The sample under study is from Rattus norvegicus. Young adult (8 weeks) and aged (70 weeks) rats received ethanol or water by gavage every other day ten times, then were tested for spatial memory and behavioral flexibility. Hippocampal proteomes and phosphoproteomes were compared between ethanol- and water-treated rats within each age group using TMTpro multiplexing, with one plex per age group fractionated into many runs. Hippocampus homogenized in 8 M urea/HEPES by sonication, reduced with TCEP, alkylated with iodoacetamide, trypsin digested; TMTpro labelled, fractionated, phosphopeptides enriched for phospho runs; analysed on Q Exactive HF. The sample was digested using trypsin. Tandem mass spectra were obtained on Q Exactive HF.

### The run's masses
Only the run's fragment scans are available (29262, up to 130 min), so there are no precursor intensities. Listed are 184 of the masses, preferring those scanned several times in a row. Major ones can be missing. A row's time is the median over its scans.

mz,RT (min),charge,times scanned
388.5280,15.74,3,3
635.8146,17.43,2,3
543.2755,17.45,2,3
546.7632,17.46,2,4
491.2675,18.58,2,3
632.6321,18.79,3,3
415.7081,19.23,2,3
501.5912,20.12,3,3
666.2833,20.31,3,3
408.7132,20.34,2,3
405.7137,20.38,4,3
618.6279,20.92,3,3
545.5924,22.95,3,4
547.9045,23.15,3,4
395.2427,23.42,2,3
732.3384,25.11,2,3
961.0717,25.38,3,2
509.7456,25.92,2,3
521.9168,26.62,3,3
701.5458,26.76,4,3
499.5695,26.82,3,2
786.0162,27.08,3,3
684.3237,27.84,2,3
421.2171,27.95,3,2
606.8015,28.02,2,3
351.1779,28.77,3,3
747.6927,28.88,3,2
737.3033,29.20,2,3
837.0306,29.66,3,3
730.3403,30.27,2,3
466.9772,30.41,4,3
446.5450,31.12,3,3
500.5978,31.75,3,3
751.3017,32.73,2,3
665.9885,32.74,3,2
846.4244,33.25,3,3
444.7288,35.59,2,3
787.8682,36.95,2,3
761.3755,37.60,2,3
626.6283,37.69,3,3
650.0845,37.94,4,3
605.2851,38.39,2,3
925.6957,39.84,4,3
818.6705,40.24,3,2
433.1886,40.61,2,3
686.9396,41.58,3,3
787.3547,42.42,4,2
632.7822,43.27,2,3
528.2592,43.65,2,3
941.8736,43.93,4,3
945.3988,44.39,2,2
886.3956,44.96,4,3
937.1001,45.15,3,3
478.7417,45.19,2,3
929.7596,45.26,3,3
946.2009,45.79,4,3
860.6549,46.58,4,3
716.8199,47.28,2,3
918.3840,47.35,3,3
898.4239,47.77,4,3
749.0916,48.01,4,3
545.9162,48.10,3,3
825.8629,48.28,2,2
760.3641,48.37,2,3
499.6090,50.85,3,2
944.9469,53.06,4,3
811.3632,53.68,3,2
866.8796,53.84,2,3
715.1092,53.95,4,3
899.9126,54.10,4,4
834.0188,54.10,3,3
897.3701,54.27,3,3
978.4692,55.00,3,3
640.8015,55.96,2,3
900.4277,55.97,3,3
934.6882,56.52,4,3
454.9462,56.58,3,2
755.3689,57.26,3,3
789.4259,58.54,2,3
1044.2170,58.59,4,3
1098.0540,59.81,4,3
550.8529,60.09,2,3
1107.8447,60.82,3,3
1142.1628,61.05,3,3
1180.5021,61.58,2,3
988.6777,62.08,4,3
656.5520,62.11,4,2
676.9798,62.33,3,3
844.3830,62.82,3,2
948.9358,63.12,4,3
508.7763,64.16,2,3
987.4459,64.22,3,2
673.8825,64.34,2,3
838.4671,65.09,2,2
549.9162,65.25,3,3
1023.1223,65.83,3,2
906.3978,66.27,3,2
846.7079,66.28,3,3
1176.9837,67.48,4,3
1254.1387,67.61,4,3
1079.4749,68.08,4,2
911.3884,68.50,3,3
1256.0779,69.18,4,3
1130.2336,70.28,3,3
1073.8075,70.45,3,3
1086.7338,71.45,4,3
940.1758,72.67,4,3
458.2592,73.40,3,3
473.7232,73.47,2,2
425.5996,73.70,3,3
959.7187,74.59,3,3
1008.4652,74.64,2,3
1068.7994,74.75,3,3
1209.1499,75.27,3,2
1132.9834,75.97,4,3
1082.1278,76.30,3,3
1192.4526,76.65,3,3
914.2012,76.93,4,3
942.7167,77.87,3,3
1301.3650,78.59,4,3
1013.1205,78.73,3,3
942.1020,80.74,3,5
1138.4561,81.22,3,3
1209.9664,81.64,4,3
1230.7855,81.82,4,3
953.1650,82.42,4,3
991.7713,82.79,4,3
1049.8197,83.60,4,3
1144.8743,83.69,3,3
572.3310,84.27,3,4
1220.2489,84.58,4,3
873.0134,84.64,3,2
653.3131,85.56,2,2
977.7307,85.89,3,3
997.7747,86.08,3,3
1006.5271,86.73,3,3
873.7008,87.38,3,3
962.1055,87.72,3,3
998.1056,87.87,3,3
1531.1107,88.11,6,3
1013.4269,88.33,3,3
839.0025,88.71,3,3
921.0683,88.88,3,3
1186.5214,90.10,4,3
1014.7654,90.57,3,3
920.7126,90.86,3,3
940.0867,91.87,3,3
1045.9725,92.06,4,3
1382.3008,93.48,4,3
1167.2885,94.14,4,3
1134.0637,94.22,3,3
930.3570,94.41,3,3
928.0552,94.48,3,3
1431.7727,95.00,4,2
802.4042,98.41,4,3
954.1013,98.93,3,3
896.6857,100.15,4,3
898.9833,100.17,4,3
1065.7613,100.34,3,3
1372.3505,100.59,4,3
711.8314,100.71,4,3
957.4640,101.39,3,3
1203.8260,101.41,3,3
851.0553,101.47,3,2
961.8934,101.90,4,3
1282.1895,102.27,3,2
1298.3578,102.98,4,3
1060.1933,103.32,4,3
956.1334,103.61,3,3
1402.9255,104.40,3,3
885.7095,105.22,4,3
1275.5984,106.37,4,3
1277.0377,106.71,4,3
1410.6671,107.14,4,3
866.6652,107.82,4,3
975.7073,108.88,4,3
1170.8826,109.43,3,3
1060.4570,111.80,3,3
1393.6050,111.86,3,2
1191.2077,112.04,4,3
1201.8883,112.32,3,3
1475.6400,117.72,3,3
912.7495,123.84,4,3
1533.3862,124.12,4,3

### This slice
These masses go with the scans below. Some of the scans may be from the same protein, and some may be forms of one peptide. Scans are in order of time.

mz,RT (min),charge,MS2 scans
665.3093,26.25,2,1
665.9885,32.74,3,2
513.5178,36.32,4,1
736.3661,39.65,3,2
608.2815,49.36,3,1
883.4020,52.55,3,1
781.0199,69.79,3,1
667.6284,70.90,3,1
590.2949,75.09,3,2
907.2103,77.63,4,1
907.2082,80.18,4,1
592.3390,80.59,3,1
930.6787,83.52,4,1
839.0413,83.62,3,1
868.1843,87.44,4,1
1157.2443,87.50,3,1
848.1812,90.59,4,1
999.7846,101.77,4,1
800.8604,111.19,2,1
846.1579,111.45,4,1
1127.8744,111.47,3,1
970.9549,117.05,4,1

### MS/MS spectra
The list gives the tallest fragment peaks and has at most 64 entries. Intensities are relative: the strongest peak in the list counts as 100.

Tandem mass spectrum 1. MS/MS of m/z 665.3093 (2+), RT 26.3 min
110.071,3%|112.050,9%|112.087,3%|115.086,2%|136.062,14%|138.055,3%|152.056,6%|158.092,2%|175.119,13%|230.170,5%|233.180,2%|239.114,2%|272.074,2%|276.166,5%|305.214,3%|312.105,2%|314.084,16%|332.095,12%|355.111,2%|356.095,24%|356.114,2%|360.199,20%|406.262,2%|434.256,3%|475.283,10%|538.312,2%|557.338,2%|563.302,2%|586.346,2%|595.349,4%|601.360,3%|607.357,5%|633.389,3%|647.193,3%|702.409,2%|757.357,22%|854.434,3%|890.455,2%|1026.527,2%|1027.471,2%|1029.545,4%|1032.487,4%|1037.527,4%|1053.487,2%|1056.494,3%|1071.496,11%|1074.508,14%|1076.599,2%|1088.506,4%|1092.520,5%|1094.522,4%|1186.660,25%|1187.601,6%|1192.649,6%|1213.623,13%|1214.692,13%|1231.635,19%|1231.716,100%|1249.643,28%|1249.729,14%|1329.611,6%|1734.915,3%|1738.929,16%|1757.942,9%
Ions assigned: 175.119 (y_1 +R), 360.199 (y_4 +GGA), 757.357 (y_9), 406.262 (b_1 +(tmtpro)-T), 158.092 (y_1-NH3), 475.283 (b_2-H3PO4), 1329.611 (precursor), 112.087 (Imm-R-NH3), 305.214 (whole tag)
Plausible peptides: {"(tmtpro)-TS(ph)PGGADGGAR": 0.90}
Protein: Dishevelled-binding antagonist of beta-catenin 3 (Dact3, M0R4J7)

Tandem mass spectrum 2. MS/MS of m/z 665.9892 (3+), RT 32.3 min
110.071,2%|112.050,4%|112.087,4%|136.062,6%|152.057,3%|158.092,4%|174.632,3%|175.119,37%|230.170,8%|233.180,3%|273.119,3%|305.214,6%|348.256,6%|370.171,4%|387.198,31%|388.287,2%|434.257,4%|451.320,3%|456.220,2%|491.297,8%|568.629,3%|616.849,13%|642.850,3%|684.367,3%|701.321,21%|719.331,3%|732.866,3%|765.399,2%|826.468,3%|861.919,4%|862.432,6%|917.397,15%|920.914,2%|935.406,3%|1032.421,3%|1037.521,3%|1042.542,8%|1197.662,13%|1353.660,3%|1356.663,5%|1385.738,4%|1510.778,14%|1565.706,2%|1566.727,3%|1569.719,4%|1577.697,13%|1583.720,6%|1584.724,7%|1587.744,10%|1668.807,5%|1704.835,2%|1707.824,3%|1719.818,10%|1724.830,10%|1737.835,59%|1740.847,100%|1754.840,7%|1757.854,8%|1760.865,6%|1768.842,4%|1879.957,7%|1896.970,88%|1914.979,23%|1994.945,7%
Ions assigned: 175.119 (y_1 +R), 387.198 (y_3 +PD), 434.257 (b_1 +(tmtpro)-E), 491.297 (b_3 2+ +K(tmtpro)D), 1197.662 (b_5 +TD), 642.850 (b_6 2+ +S), 1385.738 (b_7 +T), 158.092 (y_1-NH3), 273.119 (y_2-NH3), 370.171 (y_3-NH3), 456.220 (y_4-H3PO4), 701.321 (y_7-H3PO4), 917.397 (y_9-H3PO4), 1032.421 (y_10-H3PO4), 732.866 (y_11-H3PO4 2+), 684.367 (b_7-H2O 2+), 862.432 (b_11-H3PO4 2+), 112.087 (Imm-R-NH3), 305.214 (whole tag)
Plausible peptides: {"(tmtpro)-EK(tmtpro)DTDSTGS(ph)PDR": 0.90, "(tmtpro)-EK(tmtpro)DTDST(ph)GSPDR": 0.10}
The doubt is over which residue is modified.
Protein: SH3-containing GRB2-like protein 3-interacting protein 1 (Sgip1, P0DJJ3)

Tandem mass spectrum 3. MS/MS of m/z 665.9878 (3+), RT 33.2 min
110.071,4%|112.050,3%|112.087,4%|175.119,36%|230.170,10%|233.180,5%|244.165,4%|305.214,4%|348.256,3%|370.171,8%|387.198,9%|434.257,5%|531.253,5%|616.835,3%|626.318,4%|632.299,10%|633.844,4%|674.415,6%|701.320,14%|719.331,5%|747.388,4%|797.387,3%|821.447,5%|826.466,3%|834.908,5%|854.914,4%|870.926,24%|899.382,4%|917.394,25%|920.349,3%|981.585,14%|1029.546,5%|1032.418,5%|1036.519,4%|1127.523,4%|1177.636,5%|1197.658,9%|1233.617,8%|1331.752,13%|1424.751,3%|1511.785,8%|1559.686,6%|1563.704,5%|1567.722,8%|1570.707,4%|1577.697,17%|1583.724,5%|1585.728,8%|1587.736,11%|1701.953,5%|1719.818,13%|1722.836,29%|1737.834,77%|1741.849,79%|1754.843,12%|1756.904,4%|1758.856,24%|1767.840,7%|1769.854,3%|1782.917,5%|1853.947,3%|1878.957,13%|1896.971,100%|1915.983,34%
Same precursor as scan 2. A modification may sit on another residue here, which would move the fragments between the two sites. Shared peaks include scan 2's b_1, b_5, y_1 and y_3.
Ions assigned: 175.119 (y_1 +R), 387.198 (y_3 +PD), 531.253 (y_5 +GS), 632.299 (y_6 +T), 434.257 (b_1 +(tmtpro)-E), 981.585 (b_3 +K(tmtpro)D), 1197.658 (b_5 +TD), 370.171 (y_3-NH3), 701.320 (y_7-H3PO4), 917.394 (y_9-H3PO4), 1032.418 (y_10-H3PO4), 633.844 (b_6-H3PO4 2+), 1424.751 (b_8-H3PO4), 1511.785 (b_9-H3PO4), 112.087 (Imm-R-NH3), 305.214 (whole tag)
Plausible peptides: {"(tmtpro)-EK(tmtpro)DTDS(ph)TGSPDR": 0.95}
Protein: SH3-containing GRB2-like protein 3-interacting protein 1 (Sgip1, P0DJJ3)

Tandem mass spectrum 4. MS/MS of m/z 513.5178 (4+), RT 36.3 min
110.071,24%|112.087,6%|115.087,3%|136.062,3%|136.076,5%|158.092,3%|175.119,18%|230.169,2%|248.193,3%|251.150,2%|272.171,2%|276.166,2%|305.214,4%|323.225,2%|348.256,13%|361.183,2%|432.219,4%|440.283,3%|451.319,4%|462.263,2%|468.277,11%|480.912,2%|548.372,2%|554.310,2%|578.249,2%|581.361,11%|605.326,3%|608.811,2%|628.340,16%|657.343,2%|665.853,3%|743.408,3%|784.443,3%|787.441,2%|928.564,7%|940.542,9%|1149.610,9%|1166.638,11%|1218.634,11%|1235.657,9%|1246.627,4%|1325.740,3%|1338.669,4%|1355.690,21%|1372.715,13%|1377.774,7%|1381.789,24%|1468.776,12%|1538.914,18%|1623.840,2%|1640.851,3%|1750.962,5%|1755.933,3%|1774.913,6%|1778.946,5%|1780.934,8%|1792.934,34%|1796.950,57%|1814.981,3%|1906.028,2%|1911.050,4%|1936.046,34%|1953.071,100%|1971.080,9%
Ions assigned: 175.119 (y_1 +R), 361.183 (y_3 +GE), 432.219 (y_4 +A), 628.340 (y_6 +PV), 784.443 (y_7 +R), 940.542 (y_8 +R), 1166.638 (y_10 +PE), 468.277 (b_1 +(tmtpro)-Y), 581.361 (b_2 +L), 158.092 (y_1-NH3), 462.263 (y_8-NH3 2+), 1149.610 (y_10-NH3), 1235.657 (y_11-H3PO4), 1372.715 (y_12-H3PO4), 743.408 (y_13-H3PO4 2+), 787.441 (b_4-H3PO4), 1325.740 (b_8-H3PO4), 1778.946 (b_13-H3PO4), 440.283 (a_1), 110.071 (Imm-H), 112.087 (Imm-R-NH3), 136.076 (Imm-Y), 305.214 (whole tag)
Plausible peptides: {"(tmtpro)-YLHS(ph)PERRPVAGER": 0.99}
Protein: histone acetyltransferase (Kat6b, A0A8I6GLZ3)

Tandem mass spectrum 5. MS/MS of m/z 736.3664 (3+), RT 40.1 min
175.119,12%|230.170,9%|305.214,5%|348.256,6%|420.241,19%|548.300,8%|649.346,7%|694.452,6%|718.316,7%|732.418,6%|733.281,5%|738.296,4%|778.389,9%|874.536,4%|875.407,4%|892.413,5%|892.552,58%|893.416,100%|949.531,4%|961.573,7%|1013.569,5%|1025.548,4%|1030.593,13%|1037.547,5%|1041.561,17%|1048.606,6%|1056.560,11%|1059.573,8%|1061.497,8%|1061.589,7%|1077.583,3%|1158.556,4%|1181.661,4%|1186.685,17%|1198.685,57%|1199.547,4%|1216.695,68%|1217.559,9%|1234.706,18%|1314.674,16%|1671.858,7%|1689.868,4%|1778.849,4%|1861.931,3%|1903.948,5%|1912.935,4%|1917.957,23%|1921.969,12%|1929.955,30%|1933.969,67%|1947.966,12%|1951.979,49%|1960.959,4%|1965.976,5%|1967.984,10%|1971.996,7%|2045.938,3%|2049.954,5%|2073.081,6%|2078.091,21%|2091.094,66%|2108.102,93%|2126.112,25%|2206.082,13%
Ions assigned: 175.119 (y_1 +R), 694.452 (y_3 +SK(tmtpro)), 892.552 (y_5 +PT), 1314.674 (y_9), 420.241 (b_1 +(tmtpro)-D), 548.300 (b_2 +Q), 649.346 (b_3 +T), 778.389 (b_4 +E), 893.416 (b_5 +D), 1061.497 (b_7 +PA), 874.536 (y_5-H2O), 961.573 (y_6-H3PO4), 1048.606 (y_7-H3PO4), 1216.695 (y_9-H3PO4), 1689.868 (y_13-H3PO4), 875.407 (b_5-H2O), 1217.559 (b_9-H3PO4), 305.214 (whole tag)
Plausible peptides: {"(tmtpro)-DQTEDPASS(ph)PTSK(tmtpro)R": 0.95}
Protein: Transmembrane protein 132E (Tmem132e, A0A096MJF9)

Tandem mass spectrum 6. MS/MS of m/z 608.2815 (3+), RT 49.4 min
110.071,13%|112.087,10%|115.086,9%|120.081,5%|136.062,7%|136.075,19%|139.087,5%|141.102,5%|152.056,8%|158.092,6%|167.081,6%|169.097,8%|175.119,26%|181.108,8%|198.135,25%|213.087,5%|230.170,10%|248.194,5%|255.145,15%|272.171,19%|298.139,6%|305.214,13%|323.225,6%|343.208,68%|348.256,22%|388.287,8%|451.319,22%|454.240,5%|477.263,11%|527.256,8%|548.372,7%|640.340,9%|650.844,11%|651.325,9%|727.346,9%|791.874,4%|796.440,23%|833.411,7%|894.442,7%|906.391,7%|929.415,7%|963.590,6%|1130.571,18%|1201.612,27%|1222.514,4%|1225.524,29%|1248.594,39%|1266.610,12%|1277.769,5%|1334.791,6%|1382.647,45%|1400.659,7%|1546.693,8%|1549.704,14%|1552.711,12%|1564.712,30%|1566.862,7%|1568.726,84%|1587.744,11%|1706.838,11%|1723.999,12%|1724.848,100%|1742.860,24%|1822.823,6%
Ions assigned: 175.119 (y_1 +R), 272.171 (y_2 +P), 343.208 (y_3 +A), 477.263 (b_2 +(tmtpro)-GD), 651.325 (b_4 +SS), 929.415 (b_6 +YD), 158.092 (y_1-NH3), 255.145 (y_2-NH3), 527.256 (y_5-H3PO4), 640.340 (y_6-H3PO4), 796.440 (y_7-H3PO4), 1248.594 (y_11-H3PO4), 1382.647 (b_10-H3PO4), 727.346 (b_11-H3PO4 2+), 1822.823 (precursor), 112.087 (Imm-R-NH3), 136.075 (Imm-Y), 305.214 (whole tag)
Plausible peptides: {"(tmtpro)-GDSSYDRLS(ph)DAPR": 0.99}
Protein: Melanoma inhibitory activity protein 2 (Mia2, A0A8I5ZSK4)

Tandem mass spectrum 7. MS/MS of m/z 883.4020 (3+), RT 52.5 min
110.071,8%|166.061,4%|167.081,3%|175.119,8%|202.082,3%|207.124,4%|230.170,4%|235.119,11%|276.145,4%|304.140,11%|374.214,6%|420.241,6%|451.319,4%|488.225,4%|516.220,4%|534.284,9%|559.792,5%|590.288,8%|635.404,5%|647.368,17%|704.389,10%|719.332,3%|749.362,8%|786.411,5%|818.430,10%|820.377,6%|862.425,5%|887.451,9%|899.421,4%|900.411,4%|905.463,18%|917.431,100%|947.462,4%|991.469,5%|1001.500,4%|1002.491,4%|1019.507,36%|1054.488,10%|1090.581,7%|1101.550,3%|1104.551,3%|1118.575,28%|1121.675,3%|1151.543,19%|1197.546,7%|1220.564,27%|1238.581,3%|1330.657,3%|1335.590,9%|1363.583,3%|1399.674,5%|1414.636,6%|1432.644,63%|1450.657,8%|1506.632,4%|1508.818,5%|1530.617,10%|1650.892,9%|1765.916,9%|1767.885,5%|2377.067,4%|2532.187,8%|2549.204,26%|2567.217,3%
Ions assigned: 175.119 (y_1 +R), 374.214 (y_4 +AAG), 590.288 (y_6 +SE), 719.332 (y_7 +E), 820.377 (y_8 +T), 917.431 (y_9 +P), 1054.488 (y_10 +H), 1151.543 (y_11 +P), 1530.617 (y_14 +PDS(ph)), 420.241 (b_1 +(tmtpro)-D), 534.284 (b_2 +N), 647.368 (b_3 +L), 704.389 (b_4 +G), 818.430 (b_5 +N), 905.463 (b_6 +S), 1019.507 (b_7 +N), 1118.575 (b_8 +V), 1330.657 (b_10 +PD), 899.421 (y_9-H2O), 900.411 (y_9-NH3), 1220.564 (y_12-H3PO4), 1335.590 (y_13-H3PO4), 1432.644 (y_14-H3PO4), 887.451 (b_6-H2O), 1001.500 (b_7-H2O), 1101.550 (b_8-NH3), 1399.674 (b_11-H3PO4), 1090.581 (a_8), 202.082 (int NS), 207.124 (int PH-CO), 235.119 (int PH), 110.071 (Imm-H)
Plausible peptides: {"(tmtpro)-DNLGNSNVPDS(ph)PHPTESEAAGR": 0.99}
Protein: Melanoma inhibitory activity protein 2 (Mia2, A0A8I5ZSK4)

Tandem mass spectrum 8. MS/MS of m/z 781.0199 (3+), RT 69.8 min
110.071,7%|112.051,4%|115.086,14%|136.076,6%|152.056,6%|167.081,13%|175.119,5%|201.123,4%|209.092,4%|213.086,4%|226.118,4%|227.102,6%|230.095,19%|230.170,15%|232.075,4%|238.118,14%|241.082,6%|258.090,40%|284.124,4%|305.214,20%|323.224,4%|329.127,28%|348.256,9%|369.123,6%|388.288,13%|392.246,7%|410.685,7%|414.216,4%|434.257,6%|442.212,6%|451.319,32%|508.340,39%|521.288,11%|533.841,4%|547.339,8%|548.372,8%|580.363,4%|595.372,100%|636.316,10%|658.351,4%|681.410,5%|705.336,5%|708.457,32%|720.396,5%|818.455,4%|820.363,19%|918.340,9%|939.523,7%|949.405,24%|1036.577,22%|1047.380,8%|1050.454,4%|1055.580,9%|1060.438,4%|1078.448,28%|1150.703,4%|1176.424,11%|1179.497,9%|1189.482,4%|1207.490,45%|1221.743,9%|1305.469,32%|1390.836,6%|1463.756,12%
Ions assigned: 451.319 (y_1 +K(tmtpro)), 508.340 (y_2 +G), 595.372 (y_3 +S), 708.457 (y_4 +I), 939.523 (y_6 +C(cam)A), 1036.577 (y_7 +P), 392.246 (b_1 +(tmtpro)-S), 521.288 (b_2 +E), 636.316 (b_3 +D), 918.340 (b_5 +S(ph)D), 1047.380 (b_6 +E), 1176.424 (b_7 +E), 1305.469 (b_8 +E), 705.336 (b_4-H3PO4), 820.363 (b_5-H3PO4), 949.405 (b_6-H3PO4), 1078.448 (b_7-H3PO4), 1207.490 (b_8-H3PO4), 201.123 (int IS), 209.092 (int EP-H2O), 227.102 (int EP), 230.095 (int PC(cam)-CO), 232.075 (int C(cam)A), 258.090 (int PC(cam)), 329.127 (int PC(cam)A), 442.212 (int PC(cam)AI), 305.214 (whole tag)
Plausible peptides: {"(tmtpro)-SEDS(ph)DEEEPC(cam)AISGK(tmtpro)": 0.99}
Protein: Rho GTPase-activating protein 7 (Dlc1, Q63744)

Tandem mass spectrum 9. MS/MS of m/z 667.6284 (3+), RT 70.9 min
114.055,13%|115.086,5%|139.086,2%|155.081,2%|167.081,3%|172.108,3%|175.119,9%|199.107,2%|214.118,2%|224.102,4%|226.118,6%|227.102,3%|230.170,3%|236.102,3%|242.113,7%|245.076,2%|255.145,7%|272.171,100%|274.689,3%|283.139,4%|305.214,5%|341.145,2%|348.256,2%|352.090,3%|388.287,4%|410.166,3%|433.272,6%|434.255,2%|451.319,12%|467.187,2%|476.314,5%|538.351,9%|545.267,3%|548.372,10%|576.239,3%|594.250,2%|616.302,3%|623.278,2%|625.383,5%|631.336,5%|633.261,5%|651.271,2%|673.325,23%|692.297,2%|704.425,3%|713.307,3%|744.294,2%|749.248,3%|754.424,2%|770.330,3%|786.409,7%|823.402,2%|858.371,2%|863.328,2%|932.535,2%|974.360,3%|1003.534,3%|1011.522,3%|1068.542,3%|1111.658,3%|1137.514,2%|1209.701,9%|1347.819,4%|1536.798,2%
Ions assigned: 175.119 (y_1 +R), 272.171 (y_2 +P), 545.267 (y_5 +TGD), 616.302 (y_6 +A), 673.325 (y_7 +G), 786.409 (y_8 +L), 1011.522 (y_10 +PQ), 1068.542 (y_11 +G), 114.055 (b_1 +(ac)-A), 242.113 (b_2 +Q), 255.145 (y_2-NH3), 224.102 (b_2-H2O), 214.118 (a_2), 155.081 (int PG), 226.118 (int QP), 283.139 (int GPQ), 341.145 (int PGGE), 352.090 (int PSS(ph))
Plausible peptides: {"(ac)-AQPSS(ph)PGGEGPQLGATGDPR": 0.75, "(ac)-AQPS(ph)SPGGEGPQLGATGDPR": 0.25}
The doubt is over which residue is modified.
Protein: Spire-type actin nucleation factor 1 (Spire1, A0A0G2JZR0)

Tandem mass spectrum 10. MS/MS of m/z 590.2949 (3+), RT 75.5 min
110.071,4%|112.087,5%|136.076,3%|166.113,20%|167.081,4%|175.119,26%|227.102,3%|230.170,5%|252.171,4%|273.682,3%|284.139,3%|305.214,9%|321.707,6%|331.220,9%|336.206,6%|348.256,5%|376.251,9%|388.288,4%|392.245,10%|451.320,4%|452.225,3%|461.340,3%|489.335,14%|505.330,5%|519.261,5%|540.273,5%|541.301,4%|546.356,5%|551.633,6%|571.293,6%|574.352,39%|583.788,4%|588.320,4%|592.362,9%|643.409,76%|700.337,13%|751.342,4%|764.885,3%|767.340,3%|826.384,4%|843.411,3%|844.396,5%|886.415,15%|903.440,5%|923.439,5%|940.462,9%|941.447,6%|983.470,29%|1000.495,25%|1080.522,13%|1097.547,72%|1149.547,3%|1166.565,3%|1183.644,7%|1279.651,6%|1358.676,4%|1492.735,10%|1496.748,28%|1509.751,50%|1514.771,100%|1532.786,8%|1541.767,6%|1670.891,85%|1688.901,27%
Ions assigned: 175.119 (y_1 +R), 331.220 (y_2 +R), 166.113 (y_2 2+), 588.320 (y_4 +QE), 903.440 (y_6 +WE), 452.225 (y_6 2+), 1000.495 (y_7 +P), 1097.547 (y_8 +P), 392.245 (b_1 +(tmtpro)-S), 505.330 (b_2 +L), 571.293 (y_4-NH3), 700.337 (y_5-NH3), 886.415 (y_6-NH3), 983.470 (y_7-NH3), 1080.522 (y_8-NH3), 540.273 (y_8-H2O 2+), 1166.565 (y_9-H3PO4), 583.788 (y_9-H3PO4 2+), 1279.651 (y_10-H3PO4), 574.352 (b_3-H3PO4), 767.340 (int PPWEQE), 826.384 (int PWEQER), 112.087 (Imm-R-NH3), 305.214 (whole tag)
Plausible peptides: {"(tmtpro)-SLS(ph)PPWEQERR": 0.99}
Protein: Melanoma inhibitory activity protein 2 (Mia2, A0A8I5ZSK4)

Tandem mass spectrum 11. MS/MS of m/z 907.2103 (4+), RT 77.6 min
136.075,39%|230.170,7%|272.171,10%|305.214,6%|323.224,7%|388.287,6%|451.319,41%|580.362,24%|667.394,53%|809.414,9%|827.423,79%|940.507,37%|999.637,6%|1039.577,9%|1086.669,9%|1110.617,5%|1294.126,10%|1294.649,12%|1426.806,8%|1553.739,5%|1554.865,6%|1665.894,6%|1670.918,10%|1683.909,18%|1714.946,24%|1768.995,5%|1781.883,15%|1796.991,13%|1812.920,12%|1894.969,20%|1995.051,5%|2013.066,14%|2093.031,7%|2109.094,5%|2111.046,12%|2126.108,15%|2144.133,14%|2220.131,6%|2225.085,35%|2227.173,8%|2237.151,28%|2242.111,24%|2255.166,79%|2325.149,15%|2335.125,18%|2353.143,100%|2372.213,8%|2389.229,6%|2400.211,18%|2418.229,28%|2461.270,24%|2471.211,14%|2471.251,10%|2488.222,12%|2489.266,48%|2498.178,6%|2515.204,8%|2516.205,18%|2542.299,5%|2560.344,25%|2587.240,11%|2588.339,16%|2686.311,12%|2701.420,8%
Ions assigned: 451.319 (y_1 +K(tmtpro)), 580.362 (y_2 +E), 667.394 (y_3 +S), 827.423 (y_4 +C(cam)), 940.507 (y_5 +I), 1039.577 (y_6 +V), 1110.617 (y_7 +A), 999.637 (b_6), 1086.669 (b_7 +S), 1781.883 (b_13), 1894.969 (b_14 +I), 2111.046 (b_16 +SE), 2225.085 (b_17 +N), 2353.143 (b_18 +Q), 2516.205 (b_19 +Y), 2587.240 (b_20 +A), 1294.126 (b_20 2+), 2686.311 (b_21 +V), 809.414 (y_4-H2O), 1426.806 (b_11-H3PO4), 1554.865 (b_12-H3PO4), 1683.909 (b_13-H3PO4), 1796.991 (b_14-H3PO4), 2013.066 (b_16-H3PO4), 2093.031 (b_16-H2O), 2255.166 (b_18-H3PO4), 2335.125 (b_18-H2O), 2418.229 (b_19-H3PO4), 2498.178 (b_19-H2O), 2489.266 (b_20-H3PO4), 2588.339 (b_21-H3PO4), 2701.420 (b_22-H3PO4), 2325.149 (a_18), 2488.222 (a_19), 136.075 (Imm-Y), 305.214 (whole tag)
Plausible peptides: {"(tmtpro)-RRPVSVSPSSS(ph)QEISENQYAVIC(cam)SEK(tmtpro)": 0.40, "(tmtpro)-RRPVSVSPSS(ph)SQEISENQYAVIC(cam)SEK(tmtpro)": 0.30, "(tmtpro)-RRPVSVSPS(ph)SSQEISENQYAVIC(cam)SEK(tmtpro)": 0.25}
The doubt is over which residue is modified.
Protein: Syntaxin-binding protein 5 (Stxbp5, Q9WU70)

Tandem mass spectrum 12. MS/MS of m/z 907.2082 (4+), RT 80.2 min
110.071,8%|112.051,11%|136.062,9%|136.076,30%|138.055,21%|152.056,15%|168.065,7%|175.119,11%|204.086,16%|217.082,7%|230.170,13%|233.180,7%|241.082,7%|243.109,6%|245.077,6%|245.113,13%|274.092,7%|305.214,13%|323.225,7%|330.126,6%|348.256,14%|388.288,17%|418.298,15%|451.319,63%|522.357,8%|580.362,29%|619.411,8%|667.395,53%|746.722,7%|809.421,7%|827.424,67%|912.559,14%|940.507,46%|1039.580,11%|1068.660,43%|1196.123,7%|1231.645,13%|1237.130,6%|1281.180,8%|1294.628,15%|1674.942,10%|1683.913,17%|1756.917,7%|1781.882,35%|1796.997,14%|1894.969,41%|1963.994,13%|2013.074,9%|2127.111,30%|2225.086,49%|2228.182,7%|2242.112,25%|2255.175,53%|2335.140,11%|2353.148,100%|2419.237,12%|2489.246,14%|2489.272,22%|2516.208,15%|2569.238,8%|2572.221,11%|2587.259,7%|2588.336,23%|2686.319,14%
Ions assigned: 451.319 (y_1 +K(tmtpro)), 580.362 (y_2 +E), 667.395 (y_3 +S), 827.424 (y_4 +C(cam)), 940.507 (y_5 +I), 1039.580 (y_6 +V), 1781.882 (b_13), 1894.969 (b_14 +I), 2225.086 (b_17 +SEN), 2353.148 (b_18 +Q), 2516.208 (b_19 +Y), 2587.259 (b_20 +A), 2686.319 (b_21 +V), 809.421 (y_4-H2O), 1068.660 (b_7-H3PO4), 1683.913 (b_13-H3PO4), 1796.997 (b_14-H3PO4), 1963.994 (b_15-H2O), 2013.074 (b_16-H3PO4), 2127.111 (b_17-H3PO4), 2255.175 (b_18-H3PO4), 2335.140 (b_18-H2O), 2489.272 (b_20-H3PO4), 2569.238 (b_20-H2O), 2588.336 (b_21-H3PO4), 217.082 (int SE), 243.109 (int NQ), 136.076 (Imm-Y), 305.214 (whole tag)
Plausible peptides: {"(tmtpro)-RRPVSVS(ph)PSSSQEISENQYAVIC(cam)SEK(tmtpro)": 0.75, "(tmtpro)-RRPVSVSPSSS(ph)QEISENQYAVIC(cam)SEK(tmtpro)": 0.05, "(tmtpro)-RRPVS(ph)VSPSSSQEISENQYAVIC(cam)SEK(tmtpro)": 0.05, "(tmtpro)-RRPVSVSPSS(ph)SQEISENQYAVIC(cam)SEK(tmtpro)": 0.05}
The doubt is over which residue is modified.
Protein: Syntaxin-binding protein 5 (Stxbp5, Q9WU70)

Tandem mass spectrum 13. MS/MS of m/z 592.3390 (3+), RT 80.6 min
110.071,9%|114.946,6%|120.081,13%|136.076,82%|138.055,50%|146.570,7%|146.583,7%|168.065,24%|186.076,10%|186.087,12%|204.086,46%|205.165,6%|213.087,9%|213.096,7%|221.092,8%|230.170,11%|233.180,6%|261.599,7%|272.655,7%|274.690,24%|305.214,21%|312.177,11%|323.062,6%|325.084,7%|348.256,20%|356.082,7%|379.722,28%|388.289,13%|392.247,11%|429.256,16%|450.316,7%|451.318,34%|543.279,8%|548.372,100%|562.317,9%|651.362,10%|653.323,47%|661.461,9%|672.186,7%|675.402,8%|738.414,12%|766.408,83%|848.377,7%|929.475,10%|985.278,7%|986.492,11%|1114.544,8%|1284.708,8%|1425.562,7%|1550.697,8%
Ions assigned: 451.318 (y_1 +K(tmtpro)), 548.372 (y_2 +P), 274.690 (y_2 2+), 661.461 (y_3 +L), 392.247 (b_1 +(tmtpro)-S), 653.323 (b_3 +TC(cam)), 766.408 (b_4 +L), 929.475 (b_5 +Y), 986.492 (b_6 +G), 1114.544 (b_7 +Q), 738.414 (a_4), 186.087 (int GQ), 221.092 (int YG), 136.076 (Imm-Y), 305.214 (whole tag)
Plausible peptides: {"(tmtpro)-STC(cam)LYGQLPK(tmtpro)": 0.99}
Protein: Glutathione S-transferase P (Gstp1, P04906)

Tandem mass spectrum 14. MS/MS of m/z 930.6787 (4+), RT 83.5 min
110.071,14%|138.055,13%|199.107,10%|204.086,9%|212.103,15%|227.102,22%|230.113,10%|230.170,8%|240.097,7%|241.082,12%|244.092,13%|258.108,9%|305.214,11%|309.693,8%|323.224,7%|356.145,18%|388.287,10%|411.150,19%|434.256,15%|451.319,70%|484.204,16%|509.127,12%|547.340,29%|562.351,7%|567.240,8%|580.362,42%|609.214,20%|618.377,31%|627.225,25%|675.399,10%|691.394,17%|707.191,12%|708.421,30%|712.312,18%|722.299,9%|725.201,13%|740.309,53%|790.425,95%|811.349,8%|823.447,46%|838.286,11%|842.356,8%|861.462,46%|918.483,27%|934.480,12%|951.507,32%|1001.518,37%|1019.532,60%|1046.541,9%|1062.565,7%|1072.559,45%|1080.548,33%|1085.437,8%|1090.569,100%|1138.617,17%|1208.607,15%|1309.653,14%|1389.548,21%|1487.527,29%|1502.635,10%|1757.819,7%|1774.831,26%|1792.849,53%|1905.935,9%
Ions assigned: 451.319 (y_1 +K(tmtpro)), 580.362 (y_2 +E), 708.421 (y_3 +Q), 823.447 (y_4 +D), 951.507 (y_5 +Q), 1080.548 (y_6 +E), 1208.607 (y_7 +Q), 1309.653 (y_8 +T), 1792.849 (y_12), 1905.935 (y_13 +L), 434.256 (b_1 +(tmtpro)-E), 547.340 (b_2 +L), 618.377 (b_3 +A), 675.399 (b_4 +G), 790.425 (b_5 +D), 861.462 (b_6 +A), 918.483 (b_7 +G), 1019.532 (b_8 +T), 1090.569 (b_9 +A), 562.351 (y_2-H2O), 691.394 (y_3-NH3), 934.480 (y_5-NH3), 1774.831 (y_12-H2O), 1001.518 (b_8-H2O), 1072.559 (b_9-H2O), 199.107 (int PE-CO), 212.103 (int QT-H2O), 227.102 (int PE), 230.113 (int QT), 240.097 (int EQ-H2O), 244.092 (int QD), 258.108 (int EQ), 356.145 (int PEE), 484.204 (int PEEQ), 509.127 (int PES(ph)D), 725.201 (int PES(ph)DSE), 305.214 (whole tag)
Plausible peptides: {"(tmtpro)-ELAGDAGTAPES(ph)DSELPEEQTQEQDQEK(tmtpro)": 0.50, "(tmtpro)-ELAGDAGTAPESDS(ph)ELPEEQTQEQDQEK(tmtpro)": 0.45}
The doubt is over which residue is modified.
Protein: histone acetyltransferase (Kat6b, A0A8I6GLZ3)

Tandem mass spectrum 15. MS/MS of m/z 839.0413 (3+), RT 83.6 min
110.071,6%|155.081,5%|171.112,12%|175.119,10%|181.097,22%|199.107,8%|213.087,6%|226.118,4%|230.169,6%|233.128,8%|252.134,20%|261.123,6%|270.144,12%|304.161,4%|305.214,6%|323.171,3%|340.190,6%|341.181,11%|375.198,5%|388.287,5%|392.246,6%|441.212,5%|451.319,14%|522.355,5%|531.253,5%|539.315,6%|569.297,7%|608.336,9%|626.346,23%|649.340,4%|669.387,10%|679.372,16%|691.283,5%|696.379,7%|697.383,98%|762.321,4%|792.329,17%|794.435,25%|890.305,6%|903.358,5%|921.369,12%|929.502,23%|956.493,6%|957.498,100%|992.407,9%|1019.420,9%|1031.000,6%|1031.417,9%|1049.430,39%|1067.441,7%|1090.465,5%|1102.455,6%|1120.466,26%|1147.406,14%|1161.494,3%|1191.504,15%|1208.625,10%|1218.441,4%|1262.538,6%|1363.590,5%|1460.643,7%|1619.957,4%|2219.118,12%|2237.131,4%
Ions assigned: 175.119 (y_1 +R), 304.161 (y_2 +E), 375.198 (y_3 +A), 890.305 (y_7), 1147.406 (y_10 +GAE), 1218.441 (y_11 +A), 392.246 (b_1 +(tmtpro)-S), 539.315 (b_2 +F), 626.346 (b_3 +S), 697.383 (b_4 +A), 794.435 (b_5 +P), 957.498 (b_6 +Y), 531.253 (y_5-H3PO4), 691.283 (y_6-H3PO4), 792.329 (y_7-H3PO4), 921.369 (y_8-H3PO4), 992.407 (y_9-H3PO4), 1049.430 (y_10-H3PO4), 1120.466 (y_11-H3PO4), 1191.504 (y_12-H3PO4), 1262.538 (y_13-H3PO4), 1363.590 (y_14-H3PO4), 1460.643 (y_15-H3PO4), 608.336 (b_3-H2O), 679.372 (b_4-H2O), 1208.625 (b_9-H2O), 669.387 (a_4), 929.502 (a_6), 171.112 (int PT-CO), 181.097 (int PT-H2O), 199.107 (int PT), 233.128 (int PY-CO), 252.134 (int PTA-H2O), 261.123 (int PY), 270.144 (int PTA), 341.181 (int PTAA), 305.214 (whole tag)
Plausible peptides: {"(tmtpro)-SFSAPYPTAAAGAETC(cam)SS(ph)AER": 0.55, "(tmtpro)-SFSAPYPTAAAGAETC(cam)S(ph)SAER": 0.45}
The doubt is over which residue is modified.
Protein: Dishevelled-binding antagonist of beta-catenin 3 (Dact3, M0R4J7)

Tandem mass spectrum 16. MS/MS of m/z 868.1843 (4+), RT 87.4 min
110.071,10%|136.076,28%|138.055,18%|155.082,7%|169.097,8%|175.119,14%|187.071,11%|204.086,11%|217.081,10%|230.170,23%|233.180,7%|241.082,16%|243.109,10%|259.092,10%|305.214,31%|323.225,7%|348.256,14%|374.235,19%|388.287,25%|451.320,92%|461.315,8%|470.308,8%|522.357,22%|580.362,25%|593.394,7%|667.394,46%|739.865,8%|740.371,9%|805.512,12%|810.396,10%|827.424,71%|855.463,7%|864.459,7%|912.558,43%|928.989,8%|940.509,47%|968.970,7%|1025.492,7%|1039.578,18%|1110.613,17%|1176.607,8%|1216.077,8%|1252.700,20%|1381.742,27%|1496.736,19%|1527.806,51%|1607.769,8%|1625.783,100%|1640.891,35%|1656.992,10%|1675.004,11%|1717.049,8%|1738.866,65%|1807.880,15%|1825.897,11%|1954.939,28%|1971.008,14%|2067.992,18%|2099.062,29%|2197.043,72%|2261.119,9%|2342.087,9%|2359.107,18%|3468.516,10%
Ions assigned: 451.320 (y_1 +K(tmtpro)), 580.362 (y_2 +E), 667.394 (y_3 +S), 827.424 (y_4 +C(cam)), 940.509 (y_5 +I), 1039.578 (y_6 +V), 1110.613 (y_7 +A), 461.315 (b_1 +(tmtpro)-R), 1496.736 (b_11), 1625.783 (b_12 +E), 1738.866 (b_13 +I), 1825.897 (b_14 +S), 1954.939 (b_15 +E), 2197.043 (b_17 +NQ), 1216.077 (b_19 2+ +YA), 810.396 (y_4-NH3), 912.558 (b_6-H3PO4), 1176.607 (b_8-H2O), 739.865 (b_11-H2O 2+), 1527.806 (b_12-H3PO4), 1607.769 (b_12-H2O), 1640.891 (b_13-H3PO4), 1807.880 (b_14-H2O), 864.459 (b_14-H3PO4 2+), 928.989 (b_15-H3PO4 2+), 968.970 (b_15-H2O 2+), 1971.008 (b_16-H3PO4), 2099.062 (b_17-H3PO4), 2342.087 (b_18-H2O), 217.081 (int SE), 243.109 (int NQ), 136.076 (Imm-Y), 305.214 (whole tag), 740.371 (b_11-H2O 2+ iso1)
Plausible peptides: {"(tmtpro)-RPVSVS(ph)PSSSQEISENQYAVIC(cam)SEK(tmtpro)": 0.85, "(tmtpro)-RPVS(ph)VSPSSSQEISENQYAVIC(cam)SEK(tmtpro)": 0.10}
The doubt is over which residue is modified.
Protein: Syntaxin-binding protein 5 (Stxbp5, Q9WU70)

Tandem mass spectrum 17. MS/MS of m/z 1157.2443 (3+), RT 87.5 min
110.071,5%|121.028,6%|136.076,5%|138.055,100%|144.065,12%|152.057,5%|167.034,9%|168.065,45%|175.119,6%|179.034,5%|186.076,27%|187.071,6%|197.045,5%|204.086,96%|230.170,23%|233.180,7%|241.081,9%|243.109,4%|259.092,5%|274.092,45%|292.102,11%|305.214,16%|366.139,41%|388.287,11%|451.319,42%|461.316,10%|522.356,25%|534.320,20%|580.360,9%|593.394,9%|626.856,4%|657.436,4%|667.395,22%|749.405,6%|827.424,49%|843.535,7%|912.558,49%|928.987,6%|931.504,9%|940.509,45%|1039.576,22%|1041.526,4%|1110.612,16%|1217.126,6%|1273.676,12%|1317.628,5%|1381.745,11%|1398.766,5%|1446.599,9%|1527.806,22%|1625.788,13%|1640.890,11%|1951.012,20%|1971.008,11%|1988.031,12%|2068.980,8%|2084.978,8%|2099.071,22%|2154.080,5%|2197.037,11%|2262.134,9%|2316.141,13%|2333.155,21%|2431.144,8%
Same neutral mass as scan 16, at another charge and at about the same time. The peaks in common include scan 16's b_17, y_1, y_2, y_3, y_4, y_5, y_6 and y_7.
Ions assigned: 451.319 (y_1 +K(tmtpro)), 580.360 (y_2 +E), 667.395 (y_3 +S), 827.424 (y_4 +C(cam)), 940.509 (y_5 +I), 1039.576 (y_6 +V), 1110.612 (y_7 +A), 1273.676 (y_8 +Y), 461.316 (b_1 +(tmtpro)-R), 657.436 (b_3 +PV), 843.535 (b_5 +SV), 1625.788 (b_12), 2068.980 (b_16), 2197.037 (b_17 +Q), 2431.144 (b_19 +YA), 912.558 (b_6-H3PO4), 1398.766 (b_11-H3PO4), 1527.806 (b_12-H3PO4), 1640.890 (b_13-H3PO4), 928.987 (b_15-H3PO4 2+), 1971.008 (b_16-H3PO4), 2099.071 (b_17-H3PO4), 2262.134 (b_18-H3PO4), 2333.155 (b_19-H3PO4), 243.109 (int NQ), 136.076 (Imm-Y), 305.214 (whole tag)
Plausible peptides: {"(tmtpro)-RPVSVS(ph)PSSSQEISENQYAVIC(cam)SEK(tmtpro)": 0.75, "(tmtpro)-RPVSVSPSS(ph)SQEISENQYAVIC(cam)SEK(tmtpro)": 0.10, "(tmtpro)-RPVSVSPSSS(ph)QEISENQYAVIC(cam)SEK(tmtpro)": 0.10, "(tmtpro)-RPVSVSPS(ph)SSQEISENQYAVIC(cam)SEK(tmtpro)": 0.05}
The doubt is over which residue is modified.
Protein: Syntaxin-binding protein 5 (Stxbp5, Q9WU70)

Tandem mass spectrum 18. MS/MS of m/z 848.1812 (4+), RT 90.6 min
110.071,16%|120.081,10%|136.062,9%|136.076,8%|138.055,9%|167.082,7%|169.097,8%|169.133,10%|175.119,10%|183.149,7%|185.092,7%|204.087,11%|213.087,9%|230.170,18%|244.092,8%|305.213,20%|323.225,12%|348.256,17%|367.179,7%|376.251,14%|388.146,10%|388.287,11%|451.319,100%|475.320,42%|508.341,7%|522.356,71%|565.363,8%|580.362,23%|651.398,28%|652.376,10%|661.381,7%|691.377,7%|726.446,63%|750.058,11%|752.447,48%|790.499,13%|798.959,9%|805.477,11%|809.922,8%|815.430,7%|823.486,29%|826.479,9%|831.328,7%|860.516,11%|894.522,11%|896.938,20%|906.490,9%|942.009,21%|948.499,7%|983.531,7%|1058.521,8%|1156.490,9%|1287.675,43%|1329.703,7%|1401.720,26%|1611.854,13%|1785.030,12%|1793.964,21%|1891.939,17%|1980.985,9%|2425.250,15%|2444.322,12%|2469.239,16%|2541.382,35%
Ions assigned: 451.319 (y_1 +K(tmtpro)), 522.356 (y_2 +A), 651.398 (y_3 +E), 752.447 (y_4 +T), 823.486 (y_5 +A), 894.522 (y_6 +A), 1793.964 (y_15), 2469.239 (y_21), 376.251 (b_1 +(tmtpro)-A), 475.320 (b_2 +V), 1980.985 (b_16), 805.477 (y_5-H2O), 726.446 (b_5-H3PO4), 1401.720 (b_11-H3PO4), 1611.854 (b_13-H3PO4), 896.938 (b_14-H2O 2+), 1891.939 (b_15-H2O), 906.490 (b_15-H3PO4 2+), 942.009 (b_16-H3PO4 2+), 348.256 (a_1), 169.097 (int PA), 244.092 (int DQ), 388.146 (int TGND), 305.213 (whole tag)
Plausible peptides: {"(tmtpro)-AVPAT(ph)PPRTGS(ph)PLTVATGNDQAATEAK(tmtpro)": 0.65, "(tmtpro)-AVPAT(ph)PPRTGSPLT(ph)VATGNDQAATEAK(tmtpro)": 0.20, "(tmtpro)-AVPAT(ph)PPRT(ph)GSPLTVATGNDQAATEAK(tmtpro)": 0.05}
The doubt is over which residue is modified.
Protein: SH3-containing GRB2-like protein 3-interacting protein 1 (Sgip1, P0DJJ3)

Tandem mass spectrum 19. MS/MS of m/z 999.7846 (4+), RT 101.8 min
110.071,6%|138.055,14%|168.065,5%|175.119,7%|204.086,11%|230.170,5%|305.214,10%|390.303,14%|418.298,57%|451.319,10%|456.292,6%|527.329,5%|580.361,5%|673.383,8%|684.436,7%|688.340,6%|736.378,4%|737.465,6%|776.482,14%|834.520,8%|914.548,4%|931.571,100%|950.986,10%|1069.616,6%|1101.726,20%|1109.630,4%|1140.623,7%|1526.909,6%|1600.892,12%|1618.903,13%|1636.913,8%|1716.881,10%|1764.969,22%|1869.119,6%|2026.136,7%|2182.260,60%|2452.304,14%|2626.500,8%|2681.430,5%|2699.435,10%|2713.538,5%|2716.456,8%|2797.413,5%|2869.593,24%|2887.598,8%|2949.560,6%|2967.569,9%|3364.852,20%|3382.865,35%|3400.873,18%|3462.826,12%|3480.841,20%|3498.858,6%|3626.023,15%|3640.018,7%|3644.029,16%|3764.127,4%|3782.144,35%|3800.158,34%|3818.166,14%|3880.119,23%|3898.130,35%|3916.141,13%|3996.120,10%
Ions assigned: 175.119 (y_1 +R), 456.292 (y_4 +PLA), 527.329 (y_5 +A), 737.465 (y_7 +PI), 834.520 (y_8 +P), 931.571 (y_9 +P), 1716.881 (y_16), 418.298 (b_1 +(tmtpro)-L), 1101.726 (b_5), 1526.909 (b_10), 1869.119 (b_13 +VSR), 1140.623 (b_16 2+ +PFS(ph)), 914.548 (y_9-NH3), 1618.903 (y_16-H3PO4), 2797.413 (y_27-H3PO4), 3480.841 (y_31-H3PO4), 2182.260 (b_16-H3PO4), 2626.500 (b_20-H3PO4), 2713.538 (b_21-H3PO4), 2967.569 (b_23-H3PO4), 390.303 (a_1), 3996.120 (precursor), 684.436 (int PPGK(tmtpro)), 110.071 (Imm-H), 305.214 (whole tag)
Plausible peptides: {"(tmtpro)-LPPGK(tmtpro)PGVGDVSRPFS(ph)PPIHSSS(ph)PPPIAPLAR": 0.60, "(tmtpro)-LPPGK(tmtpro)PGVGDVSRPFS(ph)PPIHSS(ph)SPPPIAPLAR": 0.20, "(tmtpro)-LPPGK(tmtpro)PGVGDVSRPFS(ph)PPIHS(ph)SSPPPIAPLAR": 0.10}
The doubt is over which residue is modified.
Protein: SH3-containing GRB2-like protein 3-interacting protein 1 (Sgip1, P0DJJ3)

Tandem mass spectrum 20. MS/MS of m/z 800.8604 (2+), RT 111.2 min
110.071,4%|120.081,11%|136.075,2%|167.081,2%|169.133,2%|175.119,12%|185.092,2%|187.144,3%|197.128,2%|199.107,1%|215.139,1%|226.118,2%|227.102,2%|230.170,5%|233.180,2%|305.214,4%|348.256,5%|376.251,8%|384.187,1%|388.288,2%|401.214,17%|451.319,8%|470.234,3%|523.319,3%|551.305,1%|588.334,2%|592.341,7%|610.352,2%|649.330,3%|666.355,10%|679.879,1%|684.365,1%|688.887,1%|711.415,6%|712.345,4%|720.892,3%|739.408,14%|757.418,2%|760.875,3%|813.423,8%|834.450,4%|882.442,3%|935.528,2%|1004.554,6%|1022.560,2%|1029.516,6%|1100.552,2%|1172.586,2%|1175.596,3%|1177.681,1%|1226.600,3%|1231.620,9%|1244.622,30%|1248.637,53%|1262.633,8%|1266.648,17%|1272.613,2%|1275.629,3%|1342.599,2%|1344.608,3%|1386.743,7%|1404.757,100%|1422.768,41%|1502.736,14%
Ions assigned: 175.119 (y_1 +R), 401.214 (y_3 +PE), 376.251 (b_1 +(tmtpro)-A), 523.319 (b_2 +F), 384.187 (y_3-NH3), 470.234 (y_4-H3PO4), 666.355 (y_6-H3PO4), 813.423 (y_7-H3PO4), 592.341 (b_3-H3PO4), 739.408 (b_4-H3PO4), 935.528 (b_6-H3PO4), 348.256 (a_1), 120.081 (Imm-F), 305.214 (whole tag)
Plausible peptides: {"(tmtpro)-AFS(ph)FPVS(ph)PER": 0.99}
Protein: Dishevelled-binding antagonist of beta-catenin 3 (Dact3, M0R4J7)

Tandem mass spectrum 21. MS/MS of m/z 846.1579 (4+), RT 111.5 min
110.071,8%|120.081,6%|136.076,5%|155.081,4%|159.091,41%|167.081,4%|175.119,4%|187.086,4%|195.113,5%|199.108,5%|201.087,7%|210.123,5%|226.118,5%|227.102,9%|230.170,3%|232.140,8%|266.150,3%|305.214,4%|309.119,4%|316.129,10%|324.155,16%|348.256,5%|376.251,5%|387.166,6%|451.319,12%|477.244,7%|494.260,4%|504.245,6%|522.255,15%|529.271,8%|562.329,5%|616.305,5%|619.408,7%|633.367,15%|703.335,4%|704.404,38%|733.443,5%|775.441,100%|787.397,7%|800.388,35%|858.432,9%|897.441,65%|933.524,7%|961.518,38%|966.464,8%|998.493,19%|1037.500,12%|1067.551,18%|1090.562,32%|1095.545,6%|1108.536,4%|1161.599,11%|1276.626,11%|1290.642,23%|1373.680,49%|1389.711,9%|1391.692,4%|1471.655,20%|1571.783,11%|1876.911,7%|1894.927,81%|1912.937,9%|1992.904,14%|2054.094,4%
Ions assigned: 175.119 (y_1 +R), 232.140 (y_2 +G), 529.271 (y_5 +PAE), 616.305 (y_6 +S), 703.335 (y_7 +S), 800.388 (y_8 +P), 897.441 (y_9 +P), 1471.655 (y_15), 1992.904 (y_20), 376.251 (b_1 +(tmtpro)-A), 562.329 (b_2 +W), 633.367 (b_3 +A), 704.404 (b_4 +A), 775.441 (b_5 +A), 961.518 (b_6 +W), 1090.562 (b_7 +E), 1161.599 (b_8 +A), 1290.642 (b_9 +E), 1389.711 (b_10 +V), 966.464 (y_10-H3PO4), 1037.500 (y_11-H3PO4), 1108.536 (y_12-H3PO4), 1276.626 (y_14-H3PO4), 1373.680 (y_15-H3PO4), 1571.783 (y_17-H3PO4), 1894.927 (y_20-H3PO4), 348.256 (a_1), 933.524 (a_6), 195.113 (int PP), 199.108 (int PT), 201.087 (int EA), 227.102 (int PE), 266.150 (int PPA), 316.129 (int WE), 324.155 (int PPE), 387.166 (int AWE), 522.255 (int PPEPT), 159.091 (Imm-W), 305.214 (whole tag)
Plausible peptides: {"(tmtpro)-AWAAAWEAEVPPEPTPPAAAS(ph)PPSSPAEGR": 0.99}
Protein: Dishevelled-binding antagonist of beta-catenin 3 (Dact3, M0R4J7)

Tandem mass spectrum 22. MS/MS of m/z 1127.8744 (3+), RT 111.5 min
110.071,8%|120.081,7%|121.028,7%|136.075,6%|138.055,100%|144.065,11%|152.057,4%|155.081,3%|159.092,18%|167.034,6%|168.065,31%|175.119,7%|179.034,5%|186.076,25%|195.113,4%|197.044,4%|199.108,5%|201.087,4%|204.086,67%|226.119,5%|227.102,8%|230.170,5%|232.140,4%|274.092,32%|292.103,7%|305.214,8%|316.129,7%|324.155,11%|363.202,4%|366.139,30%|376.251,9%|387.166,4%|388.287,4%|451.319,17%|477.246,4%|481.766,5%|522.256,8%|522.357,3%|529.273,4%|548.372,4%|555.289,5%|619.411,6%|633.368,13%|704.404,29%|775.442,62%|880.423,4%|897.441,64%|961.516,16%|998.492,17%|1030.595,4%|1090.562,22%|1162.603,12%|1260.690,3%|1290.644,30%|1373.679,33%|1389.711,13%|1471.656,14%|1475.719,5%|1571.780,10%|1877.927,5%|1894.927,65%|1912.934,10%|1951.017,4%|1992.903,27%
Same neutral mass as scan 21, in a different charge state and at about the same time. The peaks in common include that scan's b_9, b_10, y_1, y_2, y_5, y_9, y_15 and y_20.
Ions assigned: 175.119 (y_1 +R), 232.140 (y_2 +G), 529.273 (y_5 +PAE), 897.441 (y_9), 1471.656 (y_15), 1992.903 (y_20), 376.251 (b_1 +(tmtpro)-A), 633.368 (b_3 +WA), 704.404 (b_4 +A), 775.442 (b_5 +A), 961.516 (b_6 +W), 1090.562 (b_7 +E), 1290.644 (b_9 +AE), 1389.711 (b_10 +V), 880.423 (y_9-NH3), 1373.679 (y_15-H3PO4), 1571.780 (y_17-H3PO4), 1894.927 (y_20-H3PO4), 195.113 (int PP), 199.108 (int PT), 201.087 (int EA), 227.102 (int PE), 316.129 (int WE), 324.155 (int PPE), 387.166 (int AWE), 522.256 (int PPEPT), 159.092 (Imm-W), 305.214 (whole tag)
Plausible peptides: {"(tmtpro)-AWAAAWEAEVPPEPTPPAAAS(ph)PPSSPAEGR": 0.90}
Protein: Dishevelled-binding antagonist of beta-catenin 3 (Dact3, M0R4J7)

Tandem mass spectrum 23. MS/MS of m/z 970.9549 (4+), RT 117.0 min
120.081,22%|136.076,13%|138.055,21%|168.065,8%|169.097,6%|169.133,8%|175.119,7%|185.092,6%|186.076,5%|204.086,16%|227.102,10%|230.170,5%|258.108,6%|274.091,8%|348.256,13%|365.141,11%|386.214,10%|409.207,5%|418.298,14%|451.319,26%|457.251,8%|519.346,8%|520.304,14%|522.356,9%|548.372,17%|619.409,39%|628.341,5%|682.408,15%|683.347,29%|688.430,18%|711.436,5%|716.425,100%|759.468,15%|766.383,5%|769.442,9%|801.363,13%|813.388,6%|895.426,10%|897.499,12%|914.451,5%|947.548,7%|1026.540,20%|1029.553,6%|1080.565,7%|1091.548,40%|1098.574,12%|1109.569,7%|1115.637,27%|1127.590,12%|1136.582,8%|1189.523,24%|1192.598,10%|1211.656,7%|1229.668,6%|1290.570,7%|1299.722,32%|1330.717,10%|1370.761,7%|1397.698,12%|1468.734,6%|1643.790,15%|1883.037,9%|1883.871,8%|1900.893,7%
Ions assigned: 175.119 (y_1 +R), 386.214 (y_3 +PN), 457.251 (y_4 +A), 683.347 (y_6 +PE), 1189.523 (y_10), 1290.570 (y_11 +T), 418.298 (b_1 +(tmtpro)-L), 519.346 (b_2 +T), 682.408 (b_3 +Y), 769.442 (b_4 +S), 897.499 (b_5 +Q), 1026.540 (b_6 +E), 1127.590 (b_7 +T), 1643.790 (b_11), 1900.893 (b_13 +QE), 766.383 (y_7-H3PO4), 895.426 (y_8-H3PO4), 1091.548 (y_10-H3PO4), 1192.598 (y_11-H3PO4), 1109.569 (b_7-H2O), 1883.871 (b_13-NH3), 120.081 (Imm-F), 136.076 (Imm-Y)
Plausible peptides: {"(tmtpro)-LTYSQETC(cam)ENLQEMLGELFTPVET(ph)PEAPNR": 0.99}
Protein: Syntaxin-binding protein 5 (Stxbp5, Q9WU70)

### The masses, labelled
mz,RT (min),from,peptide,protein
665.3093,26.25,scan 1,(tmtpro)-TS(ph)PGGADGGAR,Dact3
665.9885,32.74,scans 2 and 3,(tmtpro)-EK(tmtpro)DTDS(ph)TGSPDR,Sgip1
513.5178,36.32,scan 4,(tmtpro)-YLHS(ph)PERRPVAGER,Kat6b
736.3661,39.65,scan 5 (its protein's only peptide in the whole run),(tmtpro)-DQTEDPASS(ph)PTSK(tmtpro)R,Tmem132e (rests on one peptide)
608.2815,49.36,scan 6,(tmtpro)-GDSSYDRLS(ph)DAPR,Mia2
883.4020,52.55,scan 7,(tmtpro)-DNLGNSNVPDS(ph)PHPTESEAAGR,Mia2
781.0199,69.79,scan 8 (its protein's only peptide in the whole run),(tmtpro)-SEDS(ph)DEEEPC(cam)AISGK(tmtpro),Dlc1 (rests on one peptide)
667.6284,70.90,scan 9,(ac)-AQPSS(ph)PGGEGPQLGATGDPR (site uncertain),Spire1
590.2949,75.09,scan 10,(tmtpro)-SLS(ph)PPWEQERR,Mia2
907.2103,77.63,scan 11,(tmtpro)-RRPVSVSPSSS(ph)QEISENQYAVIC(cam)SEK(tmtpro) (site uncertain),Stxbp5
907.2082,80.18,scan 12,(tmtpro)-RRPVSVS(ph)PSSSQEISENQYAVIC(cam)SEK(tmtpro) (site uncertain),Stxbp5
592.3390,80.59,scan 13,(tmtpro)-STC(cam)LYGQLPK(tmtpro),Gstp1
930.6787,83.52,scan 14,(tmtpro)-ELAGDAGTAPES(ph)DSELPEEQTQEQDQEK(tmtpro) (site uncertain),Kat6b
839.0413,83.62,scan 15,(tmtpro)-SFSAPYPTAAAGAETC(cam)SS(ph)AER (site uncertain),Dact3
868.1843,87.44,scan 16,(tmtpro)-RPVSVS(ph)PSSSQEISENQYAVIC(cam)SEK(tmtpro) (site uncertain),Stxbp5
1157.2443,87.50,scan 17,(tmtpro)-RPVSVS(ph)PSSSQEISENQYAVIC(cam)SEK(tmtpro) (site uncertain),Stxbp5
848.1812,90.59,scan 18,(tmtpro)-AVPAT(ph)PPRTGS(ph)PLTVATGNDQAATEAK(tmtpro) (site uncertain),Sgip1
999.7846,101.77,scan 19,(tmtpro)-LPPGK(tmtpro)PGVGDVSRPFS(ph)PPIHSSS(ph)PPPIAPLAR (site uncertain),Sgip1
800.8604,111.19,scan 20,(tmtpro)-AFS(ph)FPVS(ph)PER,Dact3
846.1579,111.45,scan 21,(tmtpro)-AWAAAWEAEVPPEPTPPAAAS(ph)PPSSPAEGR,Dact3
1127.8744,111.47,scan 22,(tmtpro)-AWAAAWEAEVPPEPTPPAAAS(ph)PPSSPAEGR,Dact3
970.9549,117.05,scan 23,(tmtpro)-LTYSQETC(cam)ENLQEMLGELFTPVET(ph)PEAPNR,Stxbp5

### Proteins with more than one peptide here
- Scans 1, 15, 20, 21 and 22: 4 peptides of Dishevelled-binding antagonist of beta-catenin 3 (Dact3, M0R4J7). These scans cover residues 58-67, 240-260, 321-331 and 361-390 of its 672 residues.
- Scans 2, 3, 18 and 19: 3 peptides of SH3-containing GRB2-like protein 3-interacting protein 1 (Sgip1, P0DJJ3). These scans cover residues 19-30, 255-281 and 470-501 of its 827 residues.
- Scans 4 and 14: 2 peptides of histone acetyltransferase (Kat6b, A0A8I6GLZ3). These scans cover residues 1045-1058 and 1458-1485 of its 2039 residues.
- Scans 6, 7 and 10: 3 peptides of Melanoma inhibitory activity protein 2 (Mia2, A0A8I5ZSK4). These scans cover residues 1179-1191, 1197-1207 and 1270-1291 of its 1405 residues.
- Scans 11, 12, 16, 17 and 23: 3 peptides of Syntaxin-binding protein 5 (Stxbp5, Q9WU70). These scans cover residues 897-922 and 1017-1046 of its 1152 residues.